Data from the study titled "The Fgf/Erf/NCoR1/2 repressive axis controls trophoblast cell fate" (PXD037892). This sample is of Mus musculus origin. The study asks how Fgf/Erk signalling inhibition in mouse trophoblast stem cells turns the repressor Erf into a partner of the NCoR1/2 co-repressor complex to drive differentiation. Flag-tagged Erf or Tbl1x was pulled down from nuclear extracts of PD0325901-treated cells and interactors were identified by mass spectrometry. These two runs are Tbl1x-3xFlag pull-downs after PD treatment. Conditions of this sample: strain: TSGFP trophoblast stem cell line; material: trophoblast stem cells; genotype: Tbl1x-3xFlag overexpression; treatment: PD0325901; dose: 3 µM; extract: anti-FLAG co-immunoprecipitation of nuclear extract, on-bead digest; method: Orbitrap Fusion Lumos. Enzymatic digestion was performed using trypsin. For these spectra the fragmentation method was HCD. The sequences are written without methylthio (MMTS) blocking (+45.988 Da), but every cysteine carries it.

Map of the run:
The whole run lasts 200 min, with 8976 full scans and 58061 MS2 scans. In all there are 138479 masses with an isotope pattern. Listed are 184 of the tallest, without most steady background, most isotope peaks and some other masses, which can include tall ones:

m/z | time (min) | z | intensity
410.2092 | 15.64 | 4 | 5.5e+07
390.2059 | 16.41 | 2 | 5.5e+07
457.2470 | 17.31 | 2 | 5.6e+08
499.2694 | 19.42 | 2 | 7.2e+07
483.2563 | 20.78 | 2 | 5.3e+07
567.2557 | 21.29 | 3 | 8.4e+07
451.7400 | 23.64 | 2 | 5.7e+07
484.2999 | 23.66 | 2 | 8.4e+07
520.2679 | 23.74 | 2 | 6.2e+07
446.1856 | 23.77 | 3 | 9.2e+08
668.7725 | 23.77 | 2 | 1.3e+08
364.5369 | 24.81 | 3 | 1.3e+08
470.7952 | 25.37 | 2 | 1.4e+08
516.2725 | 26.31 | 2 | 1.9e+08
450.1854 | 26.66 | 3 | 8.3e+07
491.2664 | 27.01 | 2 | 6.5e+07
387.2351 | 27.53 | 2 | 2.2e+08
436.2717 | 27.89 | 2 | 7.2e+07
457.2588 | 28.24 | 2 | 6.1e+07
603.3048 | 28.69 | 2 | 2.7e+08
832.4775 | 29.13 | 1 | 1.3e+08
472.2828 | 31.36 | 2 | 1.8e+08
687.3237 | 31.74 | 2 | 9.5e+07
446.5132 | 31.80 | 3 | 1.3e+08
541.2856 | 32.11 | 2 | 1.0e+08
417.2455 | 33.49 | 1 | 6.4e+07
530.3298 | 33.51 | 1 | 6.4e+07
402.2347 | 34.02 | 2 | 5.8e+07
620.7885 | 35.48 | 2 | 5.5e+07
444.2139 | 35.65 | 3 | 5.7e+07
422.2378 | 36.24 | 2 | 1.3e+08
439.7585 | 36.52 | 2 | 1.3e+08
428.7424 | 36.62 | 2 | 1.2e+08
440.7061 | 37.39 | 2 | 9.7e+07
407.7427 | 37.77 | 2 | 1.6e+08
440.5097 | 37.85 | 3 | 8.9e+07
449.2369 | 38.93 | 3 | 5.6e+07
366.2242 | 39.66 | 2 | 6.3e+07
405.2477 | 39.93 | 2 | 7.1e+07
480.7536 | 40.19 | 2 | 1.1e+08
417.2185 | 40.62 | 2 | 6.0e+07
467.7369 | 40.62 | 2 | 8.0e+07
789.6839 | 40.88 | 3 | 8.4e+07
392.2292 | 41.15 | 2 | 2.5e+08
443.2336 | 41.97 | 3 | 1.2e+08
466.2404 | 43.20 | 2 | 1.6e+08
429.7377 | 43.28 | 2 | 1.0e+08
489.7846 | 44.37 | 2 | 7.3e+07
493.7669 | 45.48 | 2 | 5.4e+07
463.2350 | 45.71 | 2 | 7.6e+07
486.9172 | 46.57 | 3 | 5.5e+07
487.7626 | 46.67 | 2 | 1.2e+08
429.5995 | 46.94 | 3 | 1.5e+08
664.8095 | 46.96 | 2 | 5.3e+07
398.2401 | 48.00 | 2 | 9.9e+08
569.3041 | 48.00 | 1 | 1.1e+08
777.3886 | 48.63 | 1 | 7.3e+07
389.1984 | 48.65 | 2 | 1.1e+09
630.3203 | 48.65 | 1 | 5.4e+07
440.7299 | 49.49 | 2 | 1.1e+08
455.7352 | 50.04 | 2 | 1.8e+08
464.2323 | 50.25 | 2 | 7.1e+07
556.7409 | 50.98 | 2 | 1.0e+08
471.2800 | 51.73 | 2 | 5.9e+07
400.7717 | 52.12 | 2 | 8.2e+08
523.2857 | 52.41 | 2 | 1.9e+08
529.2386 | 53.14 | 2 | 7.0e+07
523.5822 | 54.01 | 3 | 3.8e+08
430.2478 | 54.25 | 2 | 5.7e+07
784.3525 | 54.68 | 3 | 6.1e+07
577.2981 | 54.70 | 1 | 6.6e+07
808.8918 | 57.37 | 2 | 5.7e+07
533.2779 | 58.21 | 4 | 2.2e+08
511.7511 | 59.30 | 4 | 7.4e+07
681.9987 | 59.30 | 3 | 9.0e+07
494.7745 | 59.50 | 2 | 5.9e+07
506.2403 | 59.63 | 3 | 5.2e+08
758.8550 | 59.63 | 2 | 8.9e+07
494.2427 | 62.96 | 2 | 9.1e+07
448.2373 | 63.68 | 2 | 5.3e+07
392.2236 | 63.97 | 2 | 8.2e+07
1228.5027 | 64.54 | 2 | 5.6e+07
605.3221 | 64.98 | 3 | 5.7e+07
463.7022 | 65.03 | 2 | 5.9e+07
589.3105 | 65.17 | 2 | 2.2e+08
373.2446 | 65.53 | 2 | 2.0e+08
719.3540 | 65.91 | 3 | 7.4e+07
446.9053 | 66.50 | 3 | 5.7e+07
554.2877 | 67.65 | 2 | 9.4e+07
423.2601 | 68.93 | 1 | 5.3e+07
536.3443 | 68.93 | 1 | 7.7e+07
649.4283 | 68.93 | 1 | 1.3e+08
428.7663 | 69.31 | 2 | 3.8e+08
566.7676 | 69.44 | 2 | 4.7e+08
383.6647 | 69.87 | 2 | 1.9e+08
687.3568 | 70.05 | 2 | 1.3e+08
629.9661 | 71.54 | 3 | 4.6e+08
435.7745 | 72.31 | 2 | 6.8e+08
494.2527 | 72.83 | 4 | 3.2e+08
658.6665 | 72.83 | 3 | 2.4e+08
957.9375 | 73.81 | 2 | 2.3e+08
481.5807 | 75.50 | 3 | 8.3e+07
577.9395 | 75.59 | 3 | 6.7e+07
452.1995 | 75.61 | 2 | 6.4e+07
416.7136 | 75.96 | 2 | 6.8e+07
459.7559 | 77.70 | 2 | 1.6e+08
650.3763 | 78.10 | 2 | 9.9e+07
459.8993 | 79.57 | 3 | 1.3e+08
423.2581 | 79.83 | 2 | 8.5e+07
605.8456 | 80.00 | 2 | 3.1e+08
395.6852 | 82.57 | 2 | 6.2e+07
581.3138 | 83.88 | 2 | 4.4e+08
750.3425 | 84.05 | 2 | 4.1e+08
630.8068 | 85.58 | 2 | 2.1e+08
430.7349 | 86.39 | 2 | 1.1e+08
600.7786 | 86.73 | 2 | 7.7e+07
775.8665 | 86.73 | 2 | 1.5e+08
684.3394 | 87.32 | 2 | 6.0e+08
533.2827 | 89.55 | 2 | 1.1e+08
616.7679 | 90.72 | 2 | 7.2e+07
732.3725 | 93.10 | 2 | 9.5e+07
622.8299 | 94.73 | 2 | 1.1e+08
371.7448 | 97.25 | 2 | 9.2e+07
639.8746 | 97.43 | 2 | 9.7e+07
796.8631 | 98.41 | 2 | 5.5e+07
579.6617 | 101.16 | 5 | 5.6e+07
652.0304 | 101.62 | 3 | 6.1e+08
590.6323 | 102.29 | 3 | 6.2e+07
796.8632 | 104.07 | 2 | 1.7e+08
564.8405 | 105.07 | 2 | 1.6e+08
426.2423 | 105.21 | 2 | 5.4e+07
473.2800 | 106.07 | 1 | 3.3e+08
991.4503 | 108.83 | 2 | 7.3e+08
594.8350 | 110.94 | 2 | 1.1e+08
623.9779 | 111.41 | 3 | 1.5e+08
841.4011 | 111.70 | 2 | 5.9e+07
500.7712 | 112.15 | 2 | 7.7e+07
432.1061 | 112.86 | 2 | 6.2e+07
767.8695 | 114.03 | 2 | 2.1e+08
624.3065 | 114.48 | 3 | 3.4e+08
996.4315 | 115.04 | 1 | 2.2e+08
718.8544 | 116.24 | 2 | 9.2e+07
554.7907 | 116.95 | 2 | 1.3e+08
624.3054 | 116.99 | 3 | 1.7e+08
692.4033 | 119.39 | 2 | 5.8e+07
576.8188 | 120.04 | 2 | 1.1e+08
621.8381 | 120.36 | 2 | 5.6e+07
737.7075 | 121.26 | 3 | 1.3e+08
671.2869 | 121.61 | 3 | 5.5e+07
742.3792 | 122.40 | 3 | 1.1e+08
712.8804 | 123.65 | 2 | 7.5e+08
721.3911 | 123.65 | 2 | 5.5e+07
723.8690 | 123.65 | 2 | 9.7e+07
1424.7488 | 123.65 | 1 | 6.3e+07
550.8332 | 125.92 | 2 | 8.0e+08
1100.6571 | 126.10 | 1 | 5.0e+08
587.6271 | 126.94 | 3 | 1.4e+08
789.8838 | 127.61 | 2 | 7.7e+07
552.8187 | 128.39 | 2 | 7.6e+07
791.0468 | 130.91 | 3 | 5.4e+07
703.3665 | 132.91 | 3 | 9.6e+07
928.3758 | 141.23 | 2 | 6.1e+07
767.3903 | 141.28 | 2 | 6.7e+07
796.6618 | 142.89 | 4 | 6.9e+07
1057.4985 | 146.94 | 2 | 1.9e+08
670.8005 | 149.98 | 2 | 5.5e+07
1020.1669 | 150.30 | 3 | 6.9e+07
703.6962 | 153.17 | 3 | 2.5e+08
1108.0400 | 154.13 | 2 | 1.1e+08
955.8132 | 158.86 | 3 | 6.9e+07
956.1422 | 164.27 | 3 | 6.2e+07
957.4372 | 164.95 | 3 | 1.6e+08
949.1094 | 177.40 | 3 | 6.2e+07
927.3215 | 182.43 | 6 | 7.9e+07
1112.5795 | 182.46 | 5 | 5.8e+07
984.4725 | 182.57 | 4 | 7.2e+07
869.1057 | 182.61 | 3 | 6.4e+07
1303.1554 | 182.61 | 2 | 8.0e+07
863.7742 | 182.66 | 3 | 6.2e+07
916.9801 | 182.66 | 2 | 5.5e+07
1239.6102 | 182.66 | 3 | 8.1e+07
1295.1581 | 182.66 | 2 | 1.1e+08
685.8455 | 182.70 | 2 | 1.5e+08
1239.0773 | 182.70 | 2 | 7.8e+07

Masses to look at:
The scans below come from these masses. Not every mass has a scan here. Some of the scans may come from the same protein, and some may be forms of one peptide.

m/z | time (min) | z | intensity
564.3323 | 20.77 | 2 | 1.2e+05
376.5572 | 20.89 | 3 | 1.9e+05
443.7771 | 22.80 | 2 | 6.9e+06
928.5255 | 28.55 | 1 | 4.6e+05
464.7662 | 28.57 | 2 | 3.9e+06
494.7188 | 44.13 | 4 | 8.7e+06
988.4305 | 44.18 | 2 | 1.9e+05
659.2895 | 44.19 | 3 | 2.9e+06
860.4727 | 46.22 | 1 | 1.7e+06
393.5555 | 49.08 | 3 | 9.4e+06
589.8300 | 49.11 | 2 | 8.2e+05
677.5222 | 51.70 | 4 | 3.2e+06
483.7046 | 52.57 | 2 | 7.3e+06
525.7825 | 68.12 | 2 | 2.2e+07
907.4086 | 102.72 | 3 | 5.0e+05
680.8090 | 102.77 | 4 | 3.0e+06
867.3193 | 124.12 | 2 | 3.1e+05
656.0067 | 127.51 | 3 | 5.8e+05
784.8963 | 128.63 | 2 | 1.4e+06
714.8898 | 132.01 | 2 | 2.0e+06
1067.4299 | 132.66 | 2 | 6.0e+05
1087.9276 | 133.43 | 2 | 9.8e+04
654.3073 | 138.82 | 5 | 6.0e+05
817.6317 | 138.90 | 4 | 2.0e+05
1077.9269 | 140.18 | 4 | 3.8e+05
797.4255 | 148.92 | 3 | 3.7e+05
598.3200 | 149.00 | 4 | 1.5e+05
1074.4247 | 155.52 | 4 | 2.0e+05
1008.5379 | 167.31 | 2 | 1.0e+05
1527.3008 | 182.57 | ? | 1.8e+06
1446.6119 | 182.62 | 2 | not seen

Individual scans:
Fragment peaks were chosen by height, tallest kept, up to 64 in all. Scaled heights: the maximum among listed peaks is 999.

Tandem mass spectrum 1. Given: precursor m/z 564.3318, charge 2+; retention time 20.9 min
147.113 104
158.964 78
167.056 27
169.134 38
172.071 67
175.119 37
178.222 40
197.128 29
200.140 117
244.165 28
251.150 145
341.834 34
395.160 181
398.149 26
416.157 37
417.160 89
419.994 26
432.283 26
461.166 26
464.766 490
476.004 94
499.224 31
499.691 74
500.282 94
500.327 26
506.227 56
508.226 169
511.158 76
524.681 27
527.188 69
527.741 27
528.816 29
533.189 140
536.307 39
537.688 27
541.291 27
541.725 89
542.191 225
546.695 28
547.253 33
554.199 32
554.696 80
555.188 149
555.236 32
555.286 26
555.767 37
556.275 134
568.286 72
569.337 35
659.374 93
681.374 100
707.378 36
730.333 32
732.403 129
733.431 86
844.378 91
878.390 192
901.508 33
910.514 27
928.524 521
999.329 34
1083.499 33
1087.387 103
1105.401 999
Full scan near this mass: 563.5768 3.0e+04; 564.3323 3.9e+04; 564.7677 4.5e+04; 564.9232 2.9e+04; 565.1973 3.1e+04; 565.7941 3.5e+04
Proposed peptide: AKPVYHAITK (99%)
Annotation: 147.113 y(1), 432.283 y(4), 569.337 y(5), 732.403 y(6), 928.524 y(8), 464.766 y(8)++, 528.816 y(9)++, 200.140 b(2), 910.514 y(8)-H2O, 568.286 PVYHA internal, 681.374 PVYHAI internal

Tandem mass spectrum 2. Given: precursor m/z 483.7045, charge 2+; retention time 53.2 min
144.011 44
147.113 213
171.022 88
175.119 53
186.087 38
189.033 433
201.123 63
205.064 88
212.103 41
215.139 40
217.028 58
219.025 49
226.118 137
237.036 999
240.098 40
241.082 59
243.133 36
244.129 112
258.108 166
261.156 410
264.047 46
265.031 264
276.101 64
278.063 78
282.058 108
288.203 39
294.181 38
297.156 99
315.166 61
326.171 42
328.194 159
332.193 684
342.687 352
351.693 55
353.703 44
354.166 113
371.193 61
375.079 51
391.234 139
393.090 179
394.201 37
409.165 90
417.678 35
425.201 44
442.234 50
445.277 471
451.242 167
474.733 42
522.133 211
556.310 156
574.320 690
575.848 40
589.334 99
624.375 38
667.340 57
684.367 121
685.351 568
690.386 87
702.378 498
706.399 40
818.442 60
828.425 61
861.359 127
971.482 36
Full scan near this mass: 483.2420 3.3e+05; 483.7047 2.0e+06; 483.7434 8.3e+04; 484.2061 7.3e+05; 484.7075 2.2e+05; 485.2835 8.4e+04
Proposed peptide: DCQEIANK (99%)
Annotation: 147.113 y(1), 261.156 y(2), 332.193 y(3), 445.277 y(4), 574.320 y(5), 702.378 y(6), 351.693 y(6)++, 265.031 b(2), 393.090 b(3), 522.133 b(4), 244.129 y(2)-NH3, 315.166 y(3)-NH3, 556.310 y(5)-H2O, 684.367 y(6)-H2O, 685.351 y(6)-NH3, 342.687 y(6)-H2O++, 417.678 y(7)-NH3++, 375.079 b(3)-H2O, 237.036 a(2), 186.087 AN internal, 215.139 EI-CO internal, 240.098 QE-H2O internal, 243.133 EI internal, 258.108 QE internal, 278.063 CQ internal, 371.193 QEI internal

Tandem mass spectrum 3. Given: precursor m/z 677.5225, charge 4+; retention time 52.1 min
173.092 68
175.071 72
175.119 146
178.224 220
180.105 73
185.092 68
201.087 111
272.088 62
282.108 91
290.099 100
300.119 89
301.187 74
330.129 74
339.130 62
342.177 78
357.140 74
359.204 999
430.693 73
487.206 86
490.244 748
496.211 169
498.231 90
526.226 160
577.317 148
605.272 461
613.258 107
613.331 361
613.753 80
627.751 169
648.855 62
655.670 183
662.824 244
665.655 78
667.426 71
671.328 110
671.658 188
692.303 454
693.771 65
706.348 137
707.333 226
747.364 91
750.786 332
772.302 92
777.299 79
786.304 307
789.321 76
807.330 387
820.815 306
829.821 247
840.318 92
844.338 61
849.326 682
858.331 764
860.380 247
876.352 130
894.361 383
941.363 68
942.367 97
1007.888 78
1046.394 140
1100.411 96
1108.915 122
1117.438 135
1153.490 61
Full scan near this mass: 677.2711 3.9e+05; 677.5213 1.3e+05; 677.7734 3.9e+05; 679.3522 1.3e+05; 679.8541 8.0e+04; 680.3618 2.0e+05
Proposed peptide: no confident match

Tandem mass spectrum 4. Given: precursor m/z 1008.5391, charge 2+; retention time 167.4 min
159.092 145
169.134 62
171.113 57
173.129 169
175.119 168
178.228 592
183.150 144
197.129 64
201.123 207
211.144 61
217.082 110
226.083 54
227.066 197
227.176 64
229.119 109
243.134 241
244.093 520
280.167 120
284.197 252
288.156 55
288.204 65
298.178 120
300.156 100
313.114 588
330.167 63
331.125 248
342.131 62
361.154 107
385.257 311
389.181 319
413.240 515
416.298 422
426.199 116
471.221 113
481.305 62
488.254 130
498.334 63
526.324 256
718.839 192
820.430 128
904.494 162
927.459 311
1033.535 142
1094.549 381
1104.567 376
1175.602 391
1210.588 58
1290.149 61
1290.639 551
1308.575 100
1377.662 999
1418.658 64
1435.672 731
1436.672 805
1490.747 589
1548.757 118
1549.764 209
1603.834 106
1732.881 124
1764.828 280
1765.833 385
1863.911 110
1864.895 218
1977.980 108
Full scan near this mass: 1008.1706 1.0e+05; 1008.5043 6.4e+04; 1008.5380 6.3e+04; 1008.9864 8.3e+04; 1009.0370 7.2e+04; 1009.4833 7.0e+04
Proposed peptide: GLIEIISN[Deamidated]AAEYENIPIR (99%)
Annotation: 175.119 y(1), 288.204 y(2), 385.257 y(3), 498.334 y(4), 904.494 y(7), 1033.535 y(8), 1104.567 y(9), 1175.602 y(10), 1290.639 y(11), 1377.662 y(12), 1490.747 y(13), 1603.834 y(14), 1732.881 y(15), 171.113 b(2), 284.197 b(3), 413.240 b(4), 526.324 b(5)

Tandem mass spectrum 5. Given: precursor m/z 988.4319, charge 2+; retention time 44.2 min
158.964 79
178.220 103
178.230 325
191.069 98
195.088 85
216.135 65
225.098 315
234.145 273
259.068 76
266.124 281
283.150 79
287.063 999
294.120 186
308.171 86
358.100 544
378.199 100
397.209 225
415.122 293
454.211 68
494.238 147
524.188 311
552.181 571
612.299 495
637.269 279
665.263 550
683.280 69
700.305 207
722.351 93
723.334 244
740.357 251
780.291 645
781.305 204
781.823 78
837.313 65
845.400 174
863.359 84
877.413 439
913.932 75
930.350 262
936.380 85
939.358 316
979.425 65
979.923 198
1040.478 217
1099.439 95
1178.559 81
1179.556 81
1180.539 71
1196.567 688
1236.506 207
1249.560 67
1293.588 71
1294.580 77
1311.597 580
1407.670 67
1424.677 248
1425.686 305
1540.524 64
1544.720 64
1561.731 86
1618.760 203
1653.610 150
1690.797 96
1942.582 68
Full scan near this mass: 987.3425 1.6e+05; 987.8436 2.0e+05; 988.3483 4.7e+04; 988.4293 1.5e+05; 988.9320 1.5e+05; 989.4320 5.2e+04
Proposed peptide: CHAGHLN[Deamidated]GVYHQGGTYSK (99%)
Annotation: 234.145 y(2), 397.209 y(3), 612.299 y(6), 740.357 y(7), 877.413 y(8), 1040.478 y(9), 1196.567 y(11), 1311.597 y(12), 1424.677 y(13), 1561.731 y(14), 1618.760 y(15), 845.400 y(16)++, 913.932 y(17)++, 287.063 b(2), 358.100 b(3), 415.122 b(4), 552.181 b(5), 665.263 b(6), 780.291 b(7), 837.313 b(8), 936.380 b(9), 1099.439 b(10), 1236.506 b(11), 216.135 y(2)-H2O, 722.351 y(7)-H2O, 723.334 y(7)-NH3, 1178.559 y(11)-H2O, 1293.588 y(12)-H2O, 1294.580 y(12)-NH3, 1544.720 y(14)-NH3, 781.823 b(15)-NH3++, 259.068 a(2), 524.188 a(5), 637.269 a(6), 979.425 prec-H2O++, 979.923 prec-NH3++, 195.088 GH internal, 266.124 HQ internal, 308.171 GHL internal, 1179.556 y(11)-H2O M+1, 1425.686 y(13) M+1

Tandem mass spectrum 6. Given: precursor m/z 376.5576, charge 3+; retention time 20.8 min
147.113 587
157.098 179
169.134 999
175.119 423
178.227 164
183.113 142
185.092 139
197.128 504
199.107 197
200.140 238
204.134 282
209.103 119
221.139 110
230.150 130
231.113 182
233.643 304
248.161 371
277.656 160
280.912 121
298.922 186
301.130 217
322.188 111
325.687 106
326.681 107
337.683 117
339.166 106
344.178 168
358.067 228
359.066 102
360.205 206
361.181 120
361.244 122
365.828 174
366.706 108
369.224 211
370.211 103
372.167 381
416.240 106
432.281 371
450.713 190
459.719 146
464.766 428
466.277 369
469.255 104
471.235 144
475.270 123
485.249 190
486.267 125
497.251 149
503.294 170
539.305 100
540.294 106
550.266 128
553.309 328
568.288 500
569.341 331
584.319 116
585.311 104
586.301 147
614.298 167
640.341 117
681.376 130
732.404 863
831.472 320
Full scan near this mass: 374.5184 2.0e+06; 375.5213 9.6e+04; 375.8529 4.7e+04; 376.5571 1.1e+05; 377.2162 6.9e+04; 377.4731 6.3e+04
The same neutral mass as scan 1, in a different charge state and at about the same time. Shared peaks include that scan's b(2), y(1), y(4), y(5), y(6) and y(8)++.
Proposed peptide: AKPVYHAITK (99%)
Annotation: 147.113 y(1), 248.161 y(2), 361.244 y(3), 432.281 y(4), 569.341 y(5), 732.404 y(6), 366.706 y(6)++, 831.472 y(7), 416.240 y(7)++, 464.766 y(8)++, 200.140 b(2), 230.150 y(2)-H2O, 183.113 b(2)-NH3, 322.188 HAI internal, 372.167 YHA internal, 471.235 VYHA internal, 485.249 YHAI internal, 497.251 PVYH internal, 568.288 PVYHA internal, 681.376 PVYHAI internal

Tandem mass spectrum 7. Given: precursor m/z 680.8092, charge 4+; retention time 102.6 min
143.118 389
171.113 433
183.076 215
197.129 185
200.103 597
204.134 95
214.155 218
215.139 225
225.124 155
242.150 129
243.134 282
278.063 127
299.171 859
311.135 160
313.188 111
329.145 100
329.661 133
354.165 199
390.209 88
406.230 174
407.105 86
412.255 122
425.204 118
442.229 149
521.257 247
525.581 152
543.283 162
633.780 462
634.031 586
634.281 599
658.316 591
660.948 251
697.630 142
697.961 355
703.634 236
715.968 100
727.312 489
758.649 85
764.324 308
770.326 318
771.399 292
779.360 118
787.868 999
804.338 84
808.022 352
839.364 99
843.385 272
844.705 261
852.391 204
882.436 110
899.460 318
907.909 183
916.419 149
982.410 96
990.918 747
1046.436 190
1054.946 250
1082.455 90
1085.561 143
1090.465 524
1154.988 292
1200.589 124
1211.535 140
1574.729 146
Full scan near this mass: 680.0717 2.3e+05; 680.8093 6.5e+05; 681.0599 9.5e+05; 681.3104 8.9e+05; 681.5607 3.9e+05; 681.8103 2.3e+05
Proposed peptide: VAQLEAQCQEPCKDSVQIHDTTGK (99%)
Annotation: 204.134 y(2), 406.230 y(4), 521.257 y(5), 658.316 y(6), 329.661 y(6)++, 771.399 y(7), 899.460 y(8), 1085.561 y(10), 543.283 y(10)++, 1200.589 y(11), 1574.729 y(14), 787.868 y(14)++, 525.581 y(14)+++, 852.391 y(15)++, 916.419 y(16)++, 990.918 y(17)++, 660.948 y(17)+++, 1054.946 y(18)++, 703.634 y(18)+++, 1090.465 y(19)++, 727.312 y(19)+++, 1154.988 y(20)++, 770.326 y(20)+++, 1211.535 y(21)++, 808.022 y(21)+++, 171.113 b(2), 299.171 b(3), 412.255 b(4), 882.436 y(8)-NH3, 779.360 y(14)-NH3++, 843.385 y(15)-H2O++, 907.909 y(16)-NH3++, 982.410 y(17)-NH3++, 1046.436 y(18)-NH3++, 143.118 a(2), 200.103 AQ internal, 214.155 QL-CO internal, 215.139 LE-CO internal, 225.124 LE-H2O internal, 242.150 QL internal, 243.134 LE internal, 278.063 QC internal, 311.135 EAQ-H2O internal, 313.188 AQL internal, 329.145 EAQ internal, 407.105 CQE internal, 442.229 AQLE internal

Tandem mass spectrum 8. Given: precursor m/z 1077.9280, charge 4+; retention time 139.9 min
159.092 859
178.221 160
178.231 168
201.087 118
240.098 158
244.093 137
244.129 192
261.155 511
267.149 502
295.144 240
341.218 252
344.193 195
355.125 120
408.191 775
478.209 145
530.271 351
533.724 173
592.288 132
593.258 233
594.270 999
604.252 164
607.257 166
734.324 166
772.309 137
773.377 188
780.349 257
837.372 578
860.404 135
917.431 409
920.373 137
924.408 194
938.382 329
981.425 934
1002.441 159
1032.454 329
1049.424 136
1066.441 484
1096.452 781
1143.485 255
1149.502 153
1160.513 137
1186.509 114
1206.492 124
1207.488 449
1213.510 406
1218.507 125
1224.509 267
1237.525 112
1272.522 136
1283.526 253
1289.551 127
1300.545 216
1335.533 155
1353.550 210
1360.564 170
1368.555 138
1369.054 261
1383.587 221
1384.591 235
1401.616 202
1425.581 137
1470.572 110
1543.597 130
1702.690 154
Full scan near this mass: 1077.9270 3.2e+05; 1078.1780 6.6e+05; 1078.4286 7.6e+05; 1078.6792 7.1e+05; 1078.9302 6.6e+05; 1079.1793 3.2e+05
Proposed peptide: FFTSHNGM[Oxidation]QFSTWDNDNDKFEGNCAEQDGSGWWM[Oxidation]NK (99%)
Annotation: 261.155 y(2), 408.191 y(3), 594.270 y(4), 780.349 y(5), 837.372 y(6), 924.408 y(7), 981.425 y(8), 1096.452 y(9), 1224.509 y(10), 1353.550 y(11), 295.144 b(2), 734.324 b(6), 938.382 b(8), 1066.441 b(9), 533.724 b(9)++, 1213.510 b(10), 607.257 b(10)++, 1300.545 b(11), 1702.690 b(14), 1218.507 b(20)++, 1368.555 b(23)++, 244.129 y(2)-NH3, 344.193 y(3)-CH4SO, 530.271 y(4)-CH4SO, 773.377 y(6)-CH4SO, 860.404 y(7)-CH4SO, 917.431 y(8)-CH4SO, 1032.454 y(9)-CH4SO, 1160.513 y(10)-CH4SO, 1206.492 y(10)-H2O, 1207.488 y(10)-NH3, 1289.551 y(11)-CH4SO, 1335.533 y(11)-H2O, 920.373 b(8)-H2O, 1002.441 b(9)-CH4SO, 1049.424 b(9)-NH3, 1383.587 b(12)-H2O, 267.149 a(2), 201.087 AE internal, 244.093 QD internal, 159.092 W immonium, 1369.054 b(23)++ M+1, 1384.591 b(12)-H2O M+1

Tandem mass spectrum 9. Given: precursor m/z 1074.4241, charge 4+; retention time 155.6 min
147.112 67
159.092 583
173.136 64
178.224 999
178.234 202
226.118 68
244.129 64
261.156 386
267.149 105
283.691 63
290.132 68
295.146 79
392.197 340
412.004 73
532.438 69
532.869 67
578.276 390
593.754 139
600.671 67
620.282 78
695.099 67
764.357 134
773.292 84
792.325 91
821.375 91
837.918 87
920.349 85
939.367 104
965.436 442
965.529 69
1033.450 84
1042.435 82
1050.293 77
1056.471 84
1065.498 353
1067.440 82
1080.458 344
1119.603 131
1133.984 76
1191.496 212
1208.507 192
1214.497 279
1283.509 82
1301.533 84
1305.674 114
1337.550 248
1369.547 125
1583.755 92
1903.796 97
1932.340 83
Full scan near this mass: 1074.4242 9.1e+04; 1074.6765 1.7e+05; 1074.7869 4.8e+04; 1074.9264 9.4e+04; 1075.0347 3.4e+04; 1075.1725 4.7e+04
Proposed peptide: FFTSHN[Deamidated]GM[Oxidation]QFSTWDNDNDKFEGNCAEQDGSGWWMNK as its M+1 isotope (90%)
Annotation: 147.112 y(1), 261.156 y(2), 392.197 y(3), 578.276 y(4), 764.357 y(5), 821.375 y(6), 965.436 y(8), 1080.458 y(9), 1208.507 y(10), 1337.550 y(11), 295.146 b(2), 620.282 b(5), 792.325 b(7), 939.367 b(8), 1067.440 b(9), 1214.497 b(10), 1301.533 b(11), 1283.509 b(21)++, 244.129 y(2)-NH3, 1191.496 y(10)-NH3, 920.349 y(16)-H2O++, 267.149 a(2), 159.092 W immonium

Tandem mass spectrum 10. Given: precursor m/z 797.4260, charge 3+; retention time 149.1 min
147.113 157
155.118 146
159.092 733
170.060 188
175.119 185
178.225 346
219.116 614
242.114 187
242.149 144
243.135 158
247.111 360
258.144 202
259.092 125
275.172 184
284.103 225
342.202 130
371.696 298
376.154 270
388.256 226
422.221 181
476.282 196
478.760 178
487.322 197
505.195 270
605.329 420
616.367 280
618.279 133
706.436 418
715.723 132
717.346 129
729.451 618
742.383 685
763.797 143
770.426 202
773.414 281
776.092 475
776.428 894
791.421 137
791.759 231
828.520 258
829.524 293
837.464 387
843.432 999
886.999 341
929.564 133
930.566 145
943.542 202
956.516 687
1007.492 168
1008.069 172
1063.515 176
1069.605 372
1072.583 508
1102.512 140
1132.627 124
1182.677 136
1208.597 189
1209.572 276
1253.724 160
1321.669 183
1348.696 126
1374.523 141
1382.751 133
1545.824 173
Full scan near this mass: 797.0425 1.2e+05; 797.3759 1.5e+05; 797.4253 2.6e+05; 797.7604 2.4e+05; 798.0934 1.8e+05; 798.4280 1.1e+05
Proposed peptide: M[Oxidation]VEEIVKYEALLLTHETSIR (99%)
Annotation: 175.119 y(1), 476.282 y(4), 605.329 y(5), 742.383 y(6), 371.696 y(6)++, 843.432 y(7), 422.221 y(7)++, 956.516 y(8), 478.760 y(8)++, 1069.605 y(9), 1182.677 y(10), 1253.724 y(11), 1382.751 y(12), 1545.824 y(13), 773.414 y(13)++, 837.464 y(14)++, 886.999 y(15)++, 943.542 y(16)++, 1008.069 y(17)++, 1072.583 y(18)++, 247.111 b(2), 376.154 b(3), 505.195 b(4), 618.279 b(5), 717.346 b(6), 1208.597 b(10), 1321.669 b(11), 219.116 a(2), 776.092 prec-CH4SO+++, 791.421 prec-H2O+++, 791.759 prec-NH3+++, 243.135 EI internal, 259.092 EE internal, 342.202 EIV internal, 776.428 prec-CH4SO+++ M+1
Probable co-eluting peptide: WNENVHCLSEDSTVLEVLQK/3 at m/z 797.04, with 147.113 y(1), 275.172 y(2), 388.256 y(3), 487.322 y(4), 616.367 y(5), 729.451 y(6), 828.520 y(7), 929.564 y(8)

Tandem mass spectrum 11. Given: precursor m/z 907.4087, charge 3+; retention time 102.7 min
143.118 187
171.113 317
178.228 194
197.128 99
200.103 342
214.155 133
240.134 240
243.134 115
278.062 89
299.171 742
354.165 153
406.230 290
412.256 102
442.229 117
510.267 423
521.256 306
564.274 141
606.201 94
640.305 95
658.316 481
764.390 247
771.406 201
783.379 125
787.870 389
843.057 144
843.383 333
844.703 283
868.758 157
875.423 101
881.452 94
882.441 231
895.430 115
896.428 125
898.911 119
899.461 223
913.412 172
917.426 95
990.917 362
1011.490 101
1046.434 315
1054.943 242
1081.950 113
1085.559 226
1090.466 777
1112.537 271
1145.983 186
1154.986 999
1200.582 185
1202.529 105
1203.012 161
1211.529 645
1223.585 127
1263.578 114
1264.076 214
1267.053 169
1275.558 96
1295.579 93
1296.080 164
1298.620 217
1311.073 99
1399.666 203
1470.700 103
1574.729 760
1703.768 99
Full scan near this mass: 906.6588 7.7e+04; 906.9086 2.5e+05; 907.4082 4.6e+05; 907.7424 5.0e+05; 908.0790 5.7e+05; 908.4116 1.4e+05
Same neutral mass as scan 7, at another charge and at about the same time. The peaks in common include that scan's y(11), y(14), y(14)++, y(17)++, y(18)++, y(19)++, y(20)++ and y(21)++.
Proposed peptide: VAQLEAQCQEPCKDSVQIHDTTGK (99%)
Annotation: 406.230 y(4), 521.256 y(5), 658.316 y(6), 771.406 y(7), 899.461 y(8), 1085.559 y(10), 1200.582 y(11), 1574.729 y(14), 787.870 y(14)++, 1703.768 y(15), 990.917 y(17)++, 1054.943 y(18)++, 1090.466 y(19)++, 1154.986 y(20)++, 1211.529 y(21)++, 1275.558 y(22)++, 1311.073 y(23)++, 171.113 b(2), 299.171 b(3), 412.256 b(4), 640.305 y(6)-H2O, 881.452 y(8)-H2O, 843.383 y(15)-H2O++, 1046.434 y(18)-NH3++, 1081.950 y(19)-NH3++, 1145.983 y(20)-H2O++, 1202.529 y(21)-H2O++, 1203.012 y(21)-NH3++, 1267.053 y(22)-NH3++, 143.118 a(2), 200.103 AQ internal, 243.134 LE internal, 278.062 QC internal, 442.229 AQLE internal
Probable co-eluting peptide: SGAQATWTEVSWPHEK/2 at m/z 907.43, with 510.267 y(4), 783.379 y(6), 882.441 y(7), 1011.490 y(8), 1112.537 y(9), 1298.620 y(10), 1399.666 y(11), 1470.700 y(12)

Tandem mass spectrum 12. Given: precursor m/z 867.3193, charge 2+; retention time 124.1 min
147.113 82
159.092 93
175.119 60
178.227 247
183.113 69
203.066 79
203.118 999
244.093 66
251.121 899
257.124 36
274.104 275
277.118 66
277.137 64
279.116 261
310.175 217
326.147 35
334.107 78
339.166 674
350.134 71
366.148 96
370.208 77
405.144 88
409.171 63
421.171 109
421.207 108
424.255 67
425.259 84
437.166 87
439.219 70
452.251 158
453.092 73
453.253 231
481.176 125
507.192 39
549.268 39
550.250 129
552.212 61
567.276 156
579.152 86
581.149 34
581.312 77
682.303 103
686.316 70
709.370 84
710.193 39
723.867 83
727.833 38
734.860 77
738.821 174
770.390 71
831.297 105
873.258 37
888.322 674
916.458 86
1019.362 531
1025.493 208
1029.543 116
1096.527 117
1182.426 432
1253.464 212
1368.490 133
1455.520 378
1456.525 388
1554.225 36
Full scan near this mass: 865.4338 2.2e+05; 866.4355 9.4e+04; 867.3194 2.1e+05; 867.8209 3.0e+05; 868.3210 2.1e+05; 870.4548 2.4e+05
Proposed peptide: FMSDAYMGCDQEYK (99%)
Annotation: 147.113 y(1), 310.175 y(2), 439.219 y(3), 567.276 y(4), 682.303 y(5), 831.297 y(6), 888.322 y(7), 1019.362 y(8), 1182.426 y(9), 1253.464 y(10), 1368.490 y(11), 1455.520 y(12), 279.116 b(2), 366.148 b(3), 481.176 b(4), 552.212 b(5), 421.207 y(3)-H2O, 549.268 y(4)-H2O, 550.250 y(4)-NH3, 251.121 a(2), 203.066 SD internal, 244.093 DQ internal, 274.104 SDA internal, 334.107 MSD internal, 350.134 DAY internal, 405.144 MSDA internal, 421.171 QEY internal, 437.166 SDAY internal, 453.092 MGCD internal, 1456.525 y(12) M+1

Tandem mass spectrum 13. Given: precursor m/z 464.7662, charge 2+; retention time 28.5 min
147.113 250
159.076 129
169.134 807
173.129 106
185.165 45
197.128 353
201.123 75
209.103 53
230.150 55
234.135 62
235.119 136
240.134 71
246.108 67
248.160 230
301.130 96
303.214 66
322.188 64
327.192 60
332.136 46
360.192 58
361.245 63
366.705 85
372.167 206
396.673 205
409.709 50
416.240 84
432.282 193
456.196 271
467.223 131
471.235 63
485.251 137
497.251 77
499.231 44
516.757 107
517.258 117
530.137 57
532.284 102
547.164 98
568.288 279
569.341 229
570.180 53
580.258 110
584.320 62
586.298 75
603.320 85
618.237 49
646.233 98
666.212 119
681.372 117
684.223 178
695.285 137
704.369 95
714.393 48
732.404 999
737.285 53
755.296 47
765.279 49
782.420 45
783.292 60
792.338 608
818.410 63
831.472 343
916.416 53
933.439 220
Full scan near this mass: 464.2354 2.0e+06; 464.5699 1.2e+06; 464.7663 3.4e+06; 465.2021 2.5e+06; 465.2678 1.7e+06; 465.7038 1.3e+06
Against scan 1, this peptide measures about 199.13 Da lighter. The peaks in common include scan 1's y(1), y(4), y(5) and y(6).
Proposed peptide: PVYHAITK (99%)
Annotation: 147.113 y(1), 248.160 y(2), 361.245 y(3), 432.282 y(4), 569.341 y(5), 732.404 y(6), 366.705 y(6)++, 831.472 y(7), 416.240 y(7)++, 197.128 b(2), 360.192 b(3), 497.251 b(4), 568.288 b(5), 681.372 b(6), 782.420 b(7), 230.150 y(2)-H2O, 714.393 y(6)-H2O, 169.134 a(2), 209.103 HA internal, 301.130 YH internal, 322.188 HAI internal, 372.167 YHA internal, 471.235 VYHA internal, 485.251 YHAI internal

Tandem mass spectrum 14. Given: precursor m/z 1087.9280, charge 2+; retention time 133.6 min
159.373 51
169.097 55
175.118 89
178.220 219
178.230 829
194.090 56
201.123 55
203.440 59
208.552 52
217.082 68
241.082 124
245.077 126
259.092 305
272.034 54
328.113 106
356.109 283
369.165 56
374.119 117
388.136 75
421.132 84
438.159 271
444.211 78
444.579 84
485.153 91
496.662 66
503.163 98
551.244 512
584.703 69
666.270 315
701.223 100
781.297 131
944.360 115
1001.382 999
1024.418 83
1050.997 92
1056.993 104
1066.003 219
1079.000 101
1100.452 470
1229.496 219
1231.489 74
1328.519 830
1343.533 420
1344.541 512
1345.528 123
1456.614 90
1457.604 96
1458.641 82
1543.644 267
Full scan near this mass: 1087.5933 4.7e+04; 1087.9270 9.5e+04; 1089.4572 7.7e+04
Proposed peptide: EDEEESLNEVGYDDIGGCR (99%)
Annotation: 175.118 y(1), 438.159 y(4), 551.244 y(5), 666.270 y(6), 781.297 y(7), 944.360 y(8), 1001.382 y(9), 1100.452 y(10), 1229.496 y(11), 1343.533 y(12), 1456.614 y(13), 1543.644 y(14), 245.077 b(2), 374.119 b(3), 503.163 b(4), 1231.489 b(11), 421.132 y(4)-NH3, 356.109 b(3)-H2O, 485.153 b(4)-H2O, 701.223 b(6)-H2O, 217.082 a(2), 201.123 SL internal, 241.082 EE-H2O internal, 259.092 EE internal, 388.136 EEE internal, 444.211 ESLN internal, 1344.541 y(12) M+1

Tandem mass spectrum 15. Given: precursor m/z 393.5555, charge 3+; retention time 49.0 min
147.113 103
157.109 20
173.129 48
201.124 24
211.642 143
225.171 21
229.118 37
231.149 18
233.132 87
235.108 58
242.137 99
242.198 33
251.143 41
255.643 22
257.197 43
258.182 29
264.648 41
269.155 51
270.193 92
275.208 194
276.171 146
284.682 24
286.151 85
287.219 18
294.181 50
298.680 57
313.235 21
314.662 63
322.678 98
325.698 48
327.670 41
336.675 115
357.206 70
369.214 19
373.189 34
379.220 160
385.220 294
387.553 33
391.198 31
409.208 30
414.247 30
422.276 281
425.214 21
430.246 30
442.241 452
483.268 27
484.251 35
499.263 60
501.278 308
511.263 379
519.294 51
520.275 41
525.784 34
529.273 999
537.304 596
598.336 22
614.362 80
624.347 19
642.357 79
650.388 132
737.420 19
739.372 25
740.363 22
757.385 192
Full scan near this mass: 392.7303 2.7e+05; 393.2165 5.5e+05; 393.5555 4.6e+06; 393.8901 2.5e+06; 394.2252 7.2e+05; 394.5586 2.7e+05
Proposed peptide: RIDGSLDFKK (99%)
Annotation: 147.113 y(1), 275.208 y(2), 422.276 y(3), 211.642 y(3)++, 537.304 y(4), 269.155 y(4)++, 650.388 y(5), 325.698 y(5)++, 737.420 y(6), 369.214 y(6)++, 270.193 b(2), 385.220 b(3), 442.241 b(4), 529.273 b(5), 642.357 b(6), 757.385 b(7), 257.197 y(2)-H2O, 258.182 y(2)-NH3, 519.294 y(4)-H2O, 520.275 y(4)-NH3, 425.214 b(4)-NH3, 511.263 b(5)-H2O, 624.347 b(6)-H2O, 739.372 b(7)-H2O, 740.363 b(7)-NH3, 242.198 a(2), 414.247 a(4), 501.278 a(5), 614.362 a(6), 387.553 prec-H2O+++, 173.129 SL-CO internal, 201.124 SL internal, 229.118 ID internal, 276.171 FK internal, 391.198 DFK internal

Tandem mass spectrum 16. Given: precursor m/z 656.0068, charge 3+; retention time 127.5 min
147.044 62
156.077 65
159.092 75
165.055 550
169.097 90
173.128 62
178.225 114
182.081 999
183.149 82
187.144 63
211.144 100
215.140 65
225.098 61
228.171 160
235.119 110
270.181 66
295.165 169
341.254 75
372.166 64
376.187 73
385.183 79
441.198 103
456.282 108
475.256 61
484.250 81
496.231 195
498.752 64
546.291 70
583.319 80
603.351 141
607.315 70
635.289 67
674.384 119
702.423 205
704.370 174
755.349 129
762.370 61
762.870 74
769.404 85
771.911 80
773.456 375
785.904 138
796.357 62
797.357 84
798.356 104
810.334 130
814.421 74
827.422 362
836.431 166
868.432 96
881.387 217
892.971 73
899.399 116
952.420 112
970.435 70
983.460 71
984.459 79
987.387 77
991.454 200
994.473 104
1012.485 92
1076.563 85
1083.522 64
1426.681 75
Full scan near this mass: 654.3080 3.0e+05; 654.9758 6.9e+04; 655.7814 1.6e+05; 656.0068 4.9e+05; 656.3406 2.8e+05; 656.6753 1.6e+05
Proposed peptide: VKLDFVAPATGGHNYTLY (99%)
Annotation: 182.081 y(1), 295.165 y(2), 228.171 b(2), 341.254 b(3), 456.282 b(4), 603.351 b(5), 702.423 b(6), 773.456 b(7), 704.370 b(14)++, 785.904 b(15)++, 836.431 b(16)++, 892.971 b(17)++, 211.144 b(2)-NH3, 827.422 b(16)-H2O++, 376.187 LDF internal, 475.256 LDFV internal

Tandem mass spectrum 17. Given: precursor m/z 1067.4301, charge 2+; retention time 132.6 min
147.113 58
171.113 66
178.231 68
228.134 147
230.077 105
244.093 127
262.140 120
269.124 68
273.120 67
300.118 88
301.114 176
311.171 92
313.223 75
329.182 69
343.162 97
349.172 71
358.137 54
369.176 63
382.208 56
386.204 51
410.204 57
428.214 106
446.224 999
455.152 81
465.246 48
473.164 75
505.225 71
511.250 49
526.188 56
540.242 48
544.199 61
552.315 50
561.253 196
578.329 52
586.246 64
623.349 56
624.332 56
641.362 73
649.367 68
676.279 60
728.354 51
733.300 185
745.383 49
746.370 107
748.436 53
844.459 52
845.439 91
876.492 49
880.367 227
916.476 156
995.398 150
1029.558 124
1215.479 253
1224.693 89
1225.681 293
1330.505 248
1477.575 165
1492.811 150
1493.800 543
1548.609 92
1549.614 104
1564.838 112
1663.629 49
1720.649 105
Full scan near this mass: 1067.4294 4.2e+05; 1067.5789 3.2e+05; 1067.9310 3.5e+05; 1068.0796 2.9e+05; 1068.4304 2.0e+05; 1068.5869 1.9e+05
Proposed peptide: IGGDAGDAFDGYDFGDDPSDK (99%)
Annotation: 147.113 y(1), 262.140 y(2), 349.172 y(3), 446.224 y(4), 561.253 y(5), 676.279 y(6), 733.300 y(7), 880.367 y(8), 995.398 y(9), 1215.479 y(11), 1330.505 y(12), 1477.575 y(13), 1548.609 y(14), 1663.629 y(15), 1720.649 y(16), 171.113 b(2), 228.134 b(3), 343.162 b(4), 586.246 b(7), 428.214 y(4)-H2O, 230.077 GGD internal, 244.093 GDA internal, 300.118 DPS internal, 301.114 GGDA internal, 1549.614 y(14) M+1

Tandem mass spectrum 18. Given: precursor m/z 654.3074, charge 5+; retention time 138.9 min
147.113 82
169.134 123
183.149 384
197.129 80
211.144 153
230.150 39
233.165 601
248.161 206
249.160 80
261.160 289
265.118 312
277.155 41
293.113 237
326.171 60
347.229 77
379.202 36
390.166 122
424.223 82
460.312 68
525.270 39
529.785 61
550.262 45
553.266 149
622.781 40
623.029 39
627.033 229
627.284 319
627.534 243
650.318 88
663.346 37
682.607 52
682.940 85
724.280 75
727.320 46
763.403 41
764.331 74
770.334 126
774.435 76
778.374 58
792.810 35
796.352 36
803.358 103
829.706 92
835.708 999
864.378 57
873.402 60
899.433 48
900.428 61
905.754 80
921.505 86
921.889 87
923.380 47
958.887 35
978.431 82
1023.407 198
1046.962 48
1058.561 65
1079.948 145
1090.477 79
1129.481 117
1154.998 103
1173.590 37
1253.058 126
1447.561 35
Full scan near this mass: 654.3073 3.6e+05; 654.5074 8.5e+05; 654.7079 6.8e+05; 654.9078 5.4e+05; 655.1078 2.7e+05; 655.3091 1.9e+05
Proposed peptide: FLYEPLPVESHLDHCMHDHFNAEIVTK (99%)
Annotation: 147.113 y(1), 248.161 y(2), 347.229 y(3), 460.312 y(4), 774.435 y(7), 921.505 y(8), 1058.561 y(9), 529.785 y(9)++, 1173.590 y(10), 864.378 y(14)++, 921.889 y(15)++, 978.431 y(16)++, 1046.962 y(17)++, 1090.477 y(18)++, 727.320 y(18)+++, 1154.998 y(19)++, 770.334 y(19)+++, 803.358 y(20)+++, 1253.058 y(21)++, 835.708 y(21)+++, 873.402 y(22)+++, 905.754 y(23)+++, 261.160 b(2), 424.223 b(3), 553.266 b(4), 650.318 b(5), 763.403 b(6), 230.150 y(2)-H2O, 233.165 a(2), 525.270 a(4), 169.134 PV-CO internal, 183.149 PL-CO internal, 197.129 PV internal, 211.144 PL internal, 249.160 LY-CO internal, 265.118 YE-CO internal, 277.155 LY internal, 293.113 YE internal, 326.171 PVE internal, 390.166 YEP internal, 550.262 PVESH internal, 663.346 PVESHL internal

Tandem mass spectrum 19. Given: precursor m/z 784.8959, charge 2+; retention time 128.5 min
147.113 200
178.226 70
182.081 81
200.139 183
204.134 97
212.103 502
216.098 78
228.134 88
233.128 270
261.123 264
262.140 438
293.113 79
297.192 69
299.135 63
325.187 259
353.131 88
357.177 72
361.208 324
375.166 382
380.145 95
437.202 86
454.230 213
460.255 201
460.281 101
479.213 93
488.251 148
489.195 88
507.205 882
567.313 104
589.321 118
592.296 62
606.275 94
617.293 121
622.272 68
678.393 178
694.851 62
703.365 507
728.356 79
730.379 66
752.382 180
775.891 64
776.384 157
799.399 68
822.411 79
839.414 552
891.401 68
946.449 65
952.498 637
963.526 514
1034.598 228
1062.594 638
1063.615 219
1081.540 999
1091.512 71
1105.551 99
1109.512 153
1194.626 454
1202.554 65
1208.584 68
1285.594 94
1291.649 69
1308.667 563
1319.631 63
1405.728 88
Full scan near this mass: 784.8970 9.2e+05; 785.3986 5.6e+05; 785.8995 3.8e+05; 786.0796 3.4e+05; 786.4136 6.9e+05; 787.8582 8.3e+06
Proposed peptide: YPNIELSYEVVDK (99%)
Annotation: 147.113 y(1), 262.140 y(2), 361.208 y(3), 460.281 y(4), 589.321 y(5), 752.382 y(6), 839.414 y(7), 952.498 y(8), 1081.540 y(9), 1194.626 y(10), 1308.667 y(11), 1405.728 y(12), 703.365 y(12)++, 261.123 b(2), 375.166 b(3), 488.251 b(4), 617.293 b(5), 730.379 b(6), 1109.512 b(9), 1208.584 b(10), 1291.649 y(11)-NH3, 694.851 y(12)-NH3++, 799.399 b(7)-H2O, 1091.512 b(9)-H2O, 233.128 a(2), 460.255 a(4), 775.891 prec-H2O++, 776.384 prec-NH3++, 200.139 NI-CO internal, 212.103 PN internal, 228.134 NI internal, 293.113 YE internal, 325.187 PNI internal, 357.177 NIE internal, 380.145 SYE internal, 454.230 PNIE internal, 479.213 SYEV internal, 567.313 PNIEL internal

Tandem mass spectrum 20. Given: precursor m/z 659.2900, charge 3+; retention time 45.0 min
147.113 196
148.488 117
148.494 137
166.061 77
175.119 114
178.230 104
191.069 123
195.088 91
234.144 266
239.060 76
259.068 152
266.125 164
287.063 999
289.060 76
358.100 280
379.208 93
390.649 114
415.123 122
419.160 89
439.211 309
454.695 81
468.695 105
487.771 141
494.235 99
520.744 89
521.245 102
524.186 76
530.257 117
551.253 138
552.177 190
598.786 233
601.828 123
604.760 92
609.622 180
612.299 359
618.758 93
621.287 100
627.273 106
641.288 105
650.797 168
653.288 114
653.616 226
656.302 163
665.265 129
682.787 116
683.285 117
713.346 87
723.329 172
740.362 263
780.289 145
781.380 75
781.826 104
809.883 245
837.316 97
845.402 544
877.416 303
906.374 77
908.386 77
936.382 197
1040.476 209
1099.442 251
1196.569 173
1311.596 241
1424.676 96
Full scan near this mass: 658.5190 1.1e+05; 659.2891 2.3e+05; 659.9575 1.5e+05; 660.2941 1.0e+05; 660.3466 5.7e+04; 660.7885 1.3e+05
Same neutral mass as scan 5, at another charge. Recurring here: that scan's y(6), y(7), y(8), y(9), y(11), y(12), y(13) and y(16)++.
Proposed peptide: CHAGHLN[Deamidated]GVYHQGGTYSK (99%)
Annotation: 147.113 y(1), 234.144 y(2), 612.299 y(6), 740.362 y(7), 877.416 y(8), 439.211 y(8)++, 1040.476 y(9), 520.744 y(9)++, 1196.569 y(11), 598.786 y(11)++, 1311.596 y(12), 656.302 y(12)++, 1424.676 y(13), 781.380 y(14)++, 809.883 y(15)++, 845.402 y(16)++, 609.622 y(17)+++, 287.063 b(2), 358.100 b(3), 415.123 b(4), 552.177 b(5), 665.265 b(6), 780.289 b(7), 390.649 b(7)++, 837.316 b(8), 419.160 b(8)++, 936.382 b(9), 468.695 b(9)++, 1099.442 b(10), 618.758 b(11)++, 682.787 b(12)++, 723.329 y(7)-NH3, 906.374 b(17)-H2O++, 259.068 a(2), 524.186 a(5), 908.386 a(9), 653.288 prec-H2O+++, 653.616 prec-NH3+++, 195.088 GH internal, 266.125 HQ internal, 379.208 AGHL internal, 521.245 y(9)++ M+1, 683.285 b(12)++ M+1

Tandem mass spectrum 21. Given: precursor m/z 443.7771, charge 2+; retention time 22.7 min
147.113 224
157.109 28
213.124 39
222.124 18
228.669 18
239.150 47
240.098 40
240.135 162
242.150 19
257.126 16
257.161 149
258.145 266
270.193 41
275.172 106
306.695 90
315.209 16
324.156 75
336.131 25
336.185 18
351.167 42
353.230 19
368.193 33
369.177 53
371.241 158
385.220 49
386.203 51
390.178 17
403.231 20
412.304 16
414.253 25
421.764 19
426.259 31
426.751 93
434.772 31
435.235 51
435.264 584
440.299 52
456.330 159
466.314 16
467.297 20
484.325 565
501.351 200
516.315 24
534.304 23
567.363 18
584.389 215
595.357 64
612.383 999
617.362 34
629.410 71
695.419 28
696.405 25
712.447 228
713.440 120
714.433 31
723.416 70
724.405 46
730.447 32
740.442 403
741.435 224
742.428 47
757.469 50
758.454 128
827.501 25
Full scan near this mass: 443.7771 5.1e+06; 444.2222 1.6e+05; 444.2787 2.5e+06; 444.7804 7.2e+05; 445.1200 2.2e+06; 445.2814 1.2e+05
Proposed peptide: RLTLQQK (99%)
Annotation: 147.113 y(1), 275.172 y(2), 403.231 y(3), 516.315 y(4), 617.362 y(5), 730.447 y(6), 270.193 b(2), 371.241 b(3), 484.325 b(4), 612.383 b(5), 306.695 b(5)++, 740.442 b(6), 257.161 y(2)-H2O, 258.145 y(2)-NH3, 385.220 y(3)-H2O, 386.203 y(3)-NH3, 353.230 b(3)-H2O, 466.314 b(4)-H2O, 467.297 b(4)-NH3, 595.357 b(5)-NH3, 723.416 b(6)-NH3, 456.330 a(4), 584.389 a(5), 712.447 a(6), 434.772 prec-H2O++, 435.264 prec-NH3++, 242.150 LQ internal, 257.126 QQ internal

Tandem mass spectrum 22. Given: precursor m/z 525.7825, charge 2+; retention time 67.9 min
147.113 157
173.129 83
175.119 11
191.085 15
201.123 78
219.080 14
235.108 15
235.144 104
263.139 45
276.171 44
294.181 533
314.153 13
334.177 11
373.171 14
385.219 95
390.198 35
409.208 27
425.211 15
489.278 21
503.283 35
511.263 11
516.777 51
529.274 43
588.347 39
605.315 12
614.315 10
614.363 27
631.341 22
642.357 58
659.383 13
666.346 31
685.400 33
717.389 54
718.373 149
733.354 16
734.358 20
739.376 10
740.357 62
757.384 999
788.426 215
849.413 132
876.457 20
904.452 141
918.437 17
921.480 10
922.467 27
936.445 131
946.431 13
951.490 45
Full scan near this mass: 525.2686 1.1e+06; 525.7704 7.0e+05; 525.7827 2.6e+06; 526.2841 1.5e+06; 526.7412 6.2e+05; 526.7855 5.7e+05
Compared with scan 15, this peptide measures about 128.09 Da lighter. The peaks in common include that scan's b(3), b(5), b(6), b(7) and y(1). Moved by the same mass: that scan's y(3) to 294.181 (y(2) here), y(4) to 409.208 (y(3) here).
Proposed peptide: RIDGSLDFK (99%)
Annotation: 147.113 y(1), 294.181 y(2), 409.208 y(3), 666.346 y(6), 385.219 b(3), 529.274 b(5), 642.357 b(6), 757.384 b(7), 904.452 b(8), 276.171 y(2)-H2O, 425.211 b(4)-NH3, 511.263 b(5)-H2O, 739.376 b(7)-H2O, 740.357 b(7)-NH3, 614.363 a(6), 876.457 a(8), 516.777 prec-H2O++, 173.129 SL-CO internal, 201.123 SL internal, 373.171 IDGS internal

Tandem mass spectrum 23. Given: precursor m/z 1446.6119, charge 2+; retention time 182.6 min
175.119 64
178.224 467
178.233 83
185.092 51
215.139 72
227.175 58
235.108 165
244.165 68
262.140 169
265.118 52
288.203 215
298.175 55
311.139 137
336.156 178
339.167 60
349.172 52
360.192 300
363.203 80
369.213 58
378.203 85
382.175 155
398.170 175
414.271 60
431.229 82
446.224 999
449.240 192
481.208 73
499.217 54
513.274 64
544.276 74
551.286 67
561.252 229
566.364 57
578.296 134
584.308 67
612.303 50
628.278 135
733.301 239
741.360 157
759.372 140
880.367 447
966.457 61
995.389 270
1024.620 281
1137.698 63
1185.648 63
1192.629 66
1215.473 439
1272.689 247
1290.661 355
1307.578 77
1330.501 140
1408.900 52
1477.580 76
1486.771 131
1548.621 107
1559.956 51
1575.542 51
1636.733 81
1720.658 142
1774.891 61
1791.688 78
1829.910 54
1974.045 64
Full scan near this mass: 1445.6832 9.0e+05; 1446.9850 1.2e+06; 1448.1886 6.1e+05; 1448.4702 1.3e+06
Relative to scan 17, the neutral mass is about 758.36 Da heavier. Recurring here: scan 17's y(7), y(8), y(9), y(11), y(12), y(13), y(14) and y(16).
Proposed peptide: LTYAYFIGGDAGDAFDGYDFGDDPSDK (99%)
Annotation: 262.140 y(2), 349.172 y(3), 446.224 y(4), 561.252 y(5), 733.301 y(7), 880.367 y(8), 995.389 y(9), 1215.473 y(11), 1330.501 y(12), 1477.580 y(13), 1548.621 y(14), 1720.658 y(16), 1791.688 y(17), 215.139 b(2), 378.203 b(3), 449.240 b(4), 612.303 b(5), 759.372 b(6), 360.192 b(3)-H2O, 431.229 b(4)-H2O, 741.360 b(6)-H2O, 584.308 a(5), 185.092 PS internal, 235.108 YA internal, 265.118 TY internal, 311.139 YF internal, 336.156 TYA internal, 382.175 AYF internal, 398.170 YAY internal, 499.217 TYAY internal

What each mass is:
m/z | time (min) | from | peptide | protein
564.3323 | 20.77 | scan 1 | AKPVYHAITK | Snrnp200
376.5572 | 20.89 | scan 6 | AKPVYHAITK | Snrnp200
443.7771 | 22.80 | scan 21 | RLTLQQK | Snrnp200 (or a close relative)
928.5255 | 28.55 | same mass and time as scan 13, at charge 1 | PVYHAITK | Snrnp200
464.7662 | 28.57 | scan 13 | PVYHAITK | Snrnp200
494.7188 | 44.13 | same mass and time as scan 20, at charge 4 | CHAGHLN[Deamidated]GVYHQGGTYSK | Fgg
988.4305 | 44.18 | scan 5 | CHAGHLN[Deamidated]GVYHQGGTYSK | Fgg
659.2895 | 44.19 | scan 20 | CHAGHLN[Deamidated]GVYHQGGTYSK | Fgg
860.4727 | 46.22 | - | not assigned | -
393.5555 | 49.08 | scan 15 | RIDGSLDFKK | Fgg
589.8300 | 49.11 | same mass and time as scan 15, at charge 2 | RIDGSLDFKK | Fgg
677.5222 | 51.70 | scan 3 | not assigned | -
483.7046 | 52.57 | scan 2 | DCQEIANK | Fgg
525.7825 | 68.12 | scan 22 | RIDGSLDFK | Fgg
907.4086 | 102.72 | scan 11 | VAQLEAQCQEPCKDSVQIHDTTGK | Fgg
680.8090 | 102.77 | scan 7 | VAQLEAQCQEPCKDSVQIHDTTGK | Fgg
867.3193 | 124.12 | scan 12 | FMSDAYMGCDQEYK | Snrnp200
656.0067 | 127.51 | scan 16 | VKLDFVAPATGGHNYTLY | Snrnp200
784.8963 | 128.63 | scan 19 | YPNIELSYEVVDK | Snrnp200
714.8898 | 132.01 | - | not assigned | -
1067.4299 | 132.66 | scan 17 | IGGDAGDAFDGYDFGDDPSDK | Fgg
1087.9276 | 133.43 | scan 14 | EDEEESLNEVGYDDIGGCR | Vcp
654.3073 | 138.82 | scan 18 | FLYEPLPVESHLDHCMHDHFNAEIVTK | Snrnp200
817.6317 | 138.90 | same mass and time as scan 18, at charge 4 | FLYEPLPVESHLDHCMHDHFNAEIVTK | Snrnp200
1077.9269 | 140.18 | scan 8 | FFTSHNGM[Oxidation]QFSTWDNDNDKFEGNCAEQDGSGWWM[Oxidation]NK | Fgg
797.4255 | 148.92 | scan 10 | M[Oxidation]VEEIVKYEALLLTHETSIR | Fgg
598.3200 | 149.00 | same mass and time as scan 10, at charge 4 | M[Oxidation]VEEIVKYEALLLTHETSIR | Fgg
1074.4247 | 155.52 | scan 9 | FFTSHN[Deamidated]GM[Oxidation]QFSTWDNDNDKFEGNCAEQDGSGWWMNK as its M+1 isotope | Fgg
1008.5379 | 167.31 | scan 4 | GLIEIISN[Deamidated]AAEYENIPIR | Snrnp200
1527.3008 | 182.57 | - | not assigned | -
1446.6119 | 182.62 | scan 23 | LTYAYFIGGDAGDAFDGYDFGDDPSDK | Fgg

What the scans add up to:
- Scans 1, 4, 6, 12, 13, 16, 18, 19 and 21: 8 peptides of U5 small nuclear ribonucleoprotein 200 kDa helicase (Snrnp200, Q6P4T2). These scans cover residues 1543-1552, 1717-1743, 1844-1861, 2014-2026, 2081-2087 and 2090-2121 of its 2136 residues. 1 of the peptides could also come from a close relative.
- Scans 2, 5, 7, 8, 9, 10, 11, 15, 17, 20, 22 and 23: 9 peptides of Fibrinogen gamma chain (Fgg, Q8VCM7). These scans cover residues 114-133, 153-184, 222-231 and 301-381 of its 436 residues.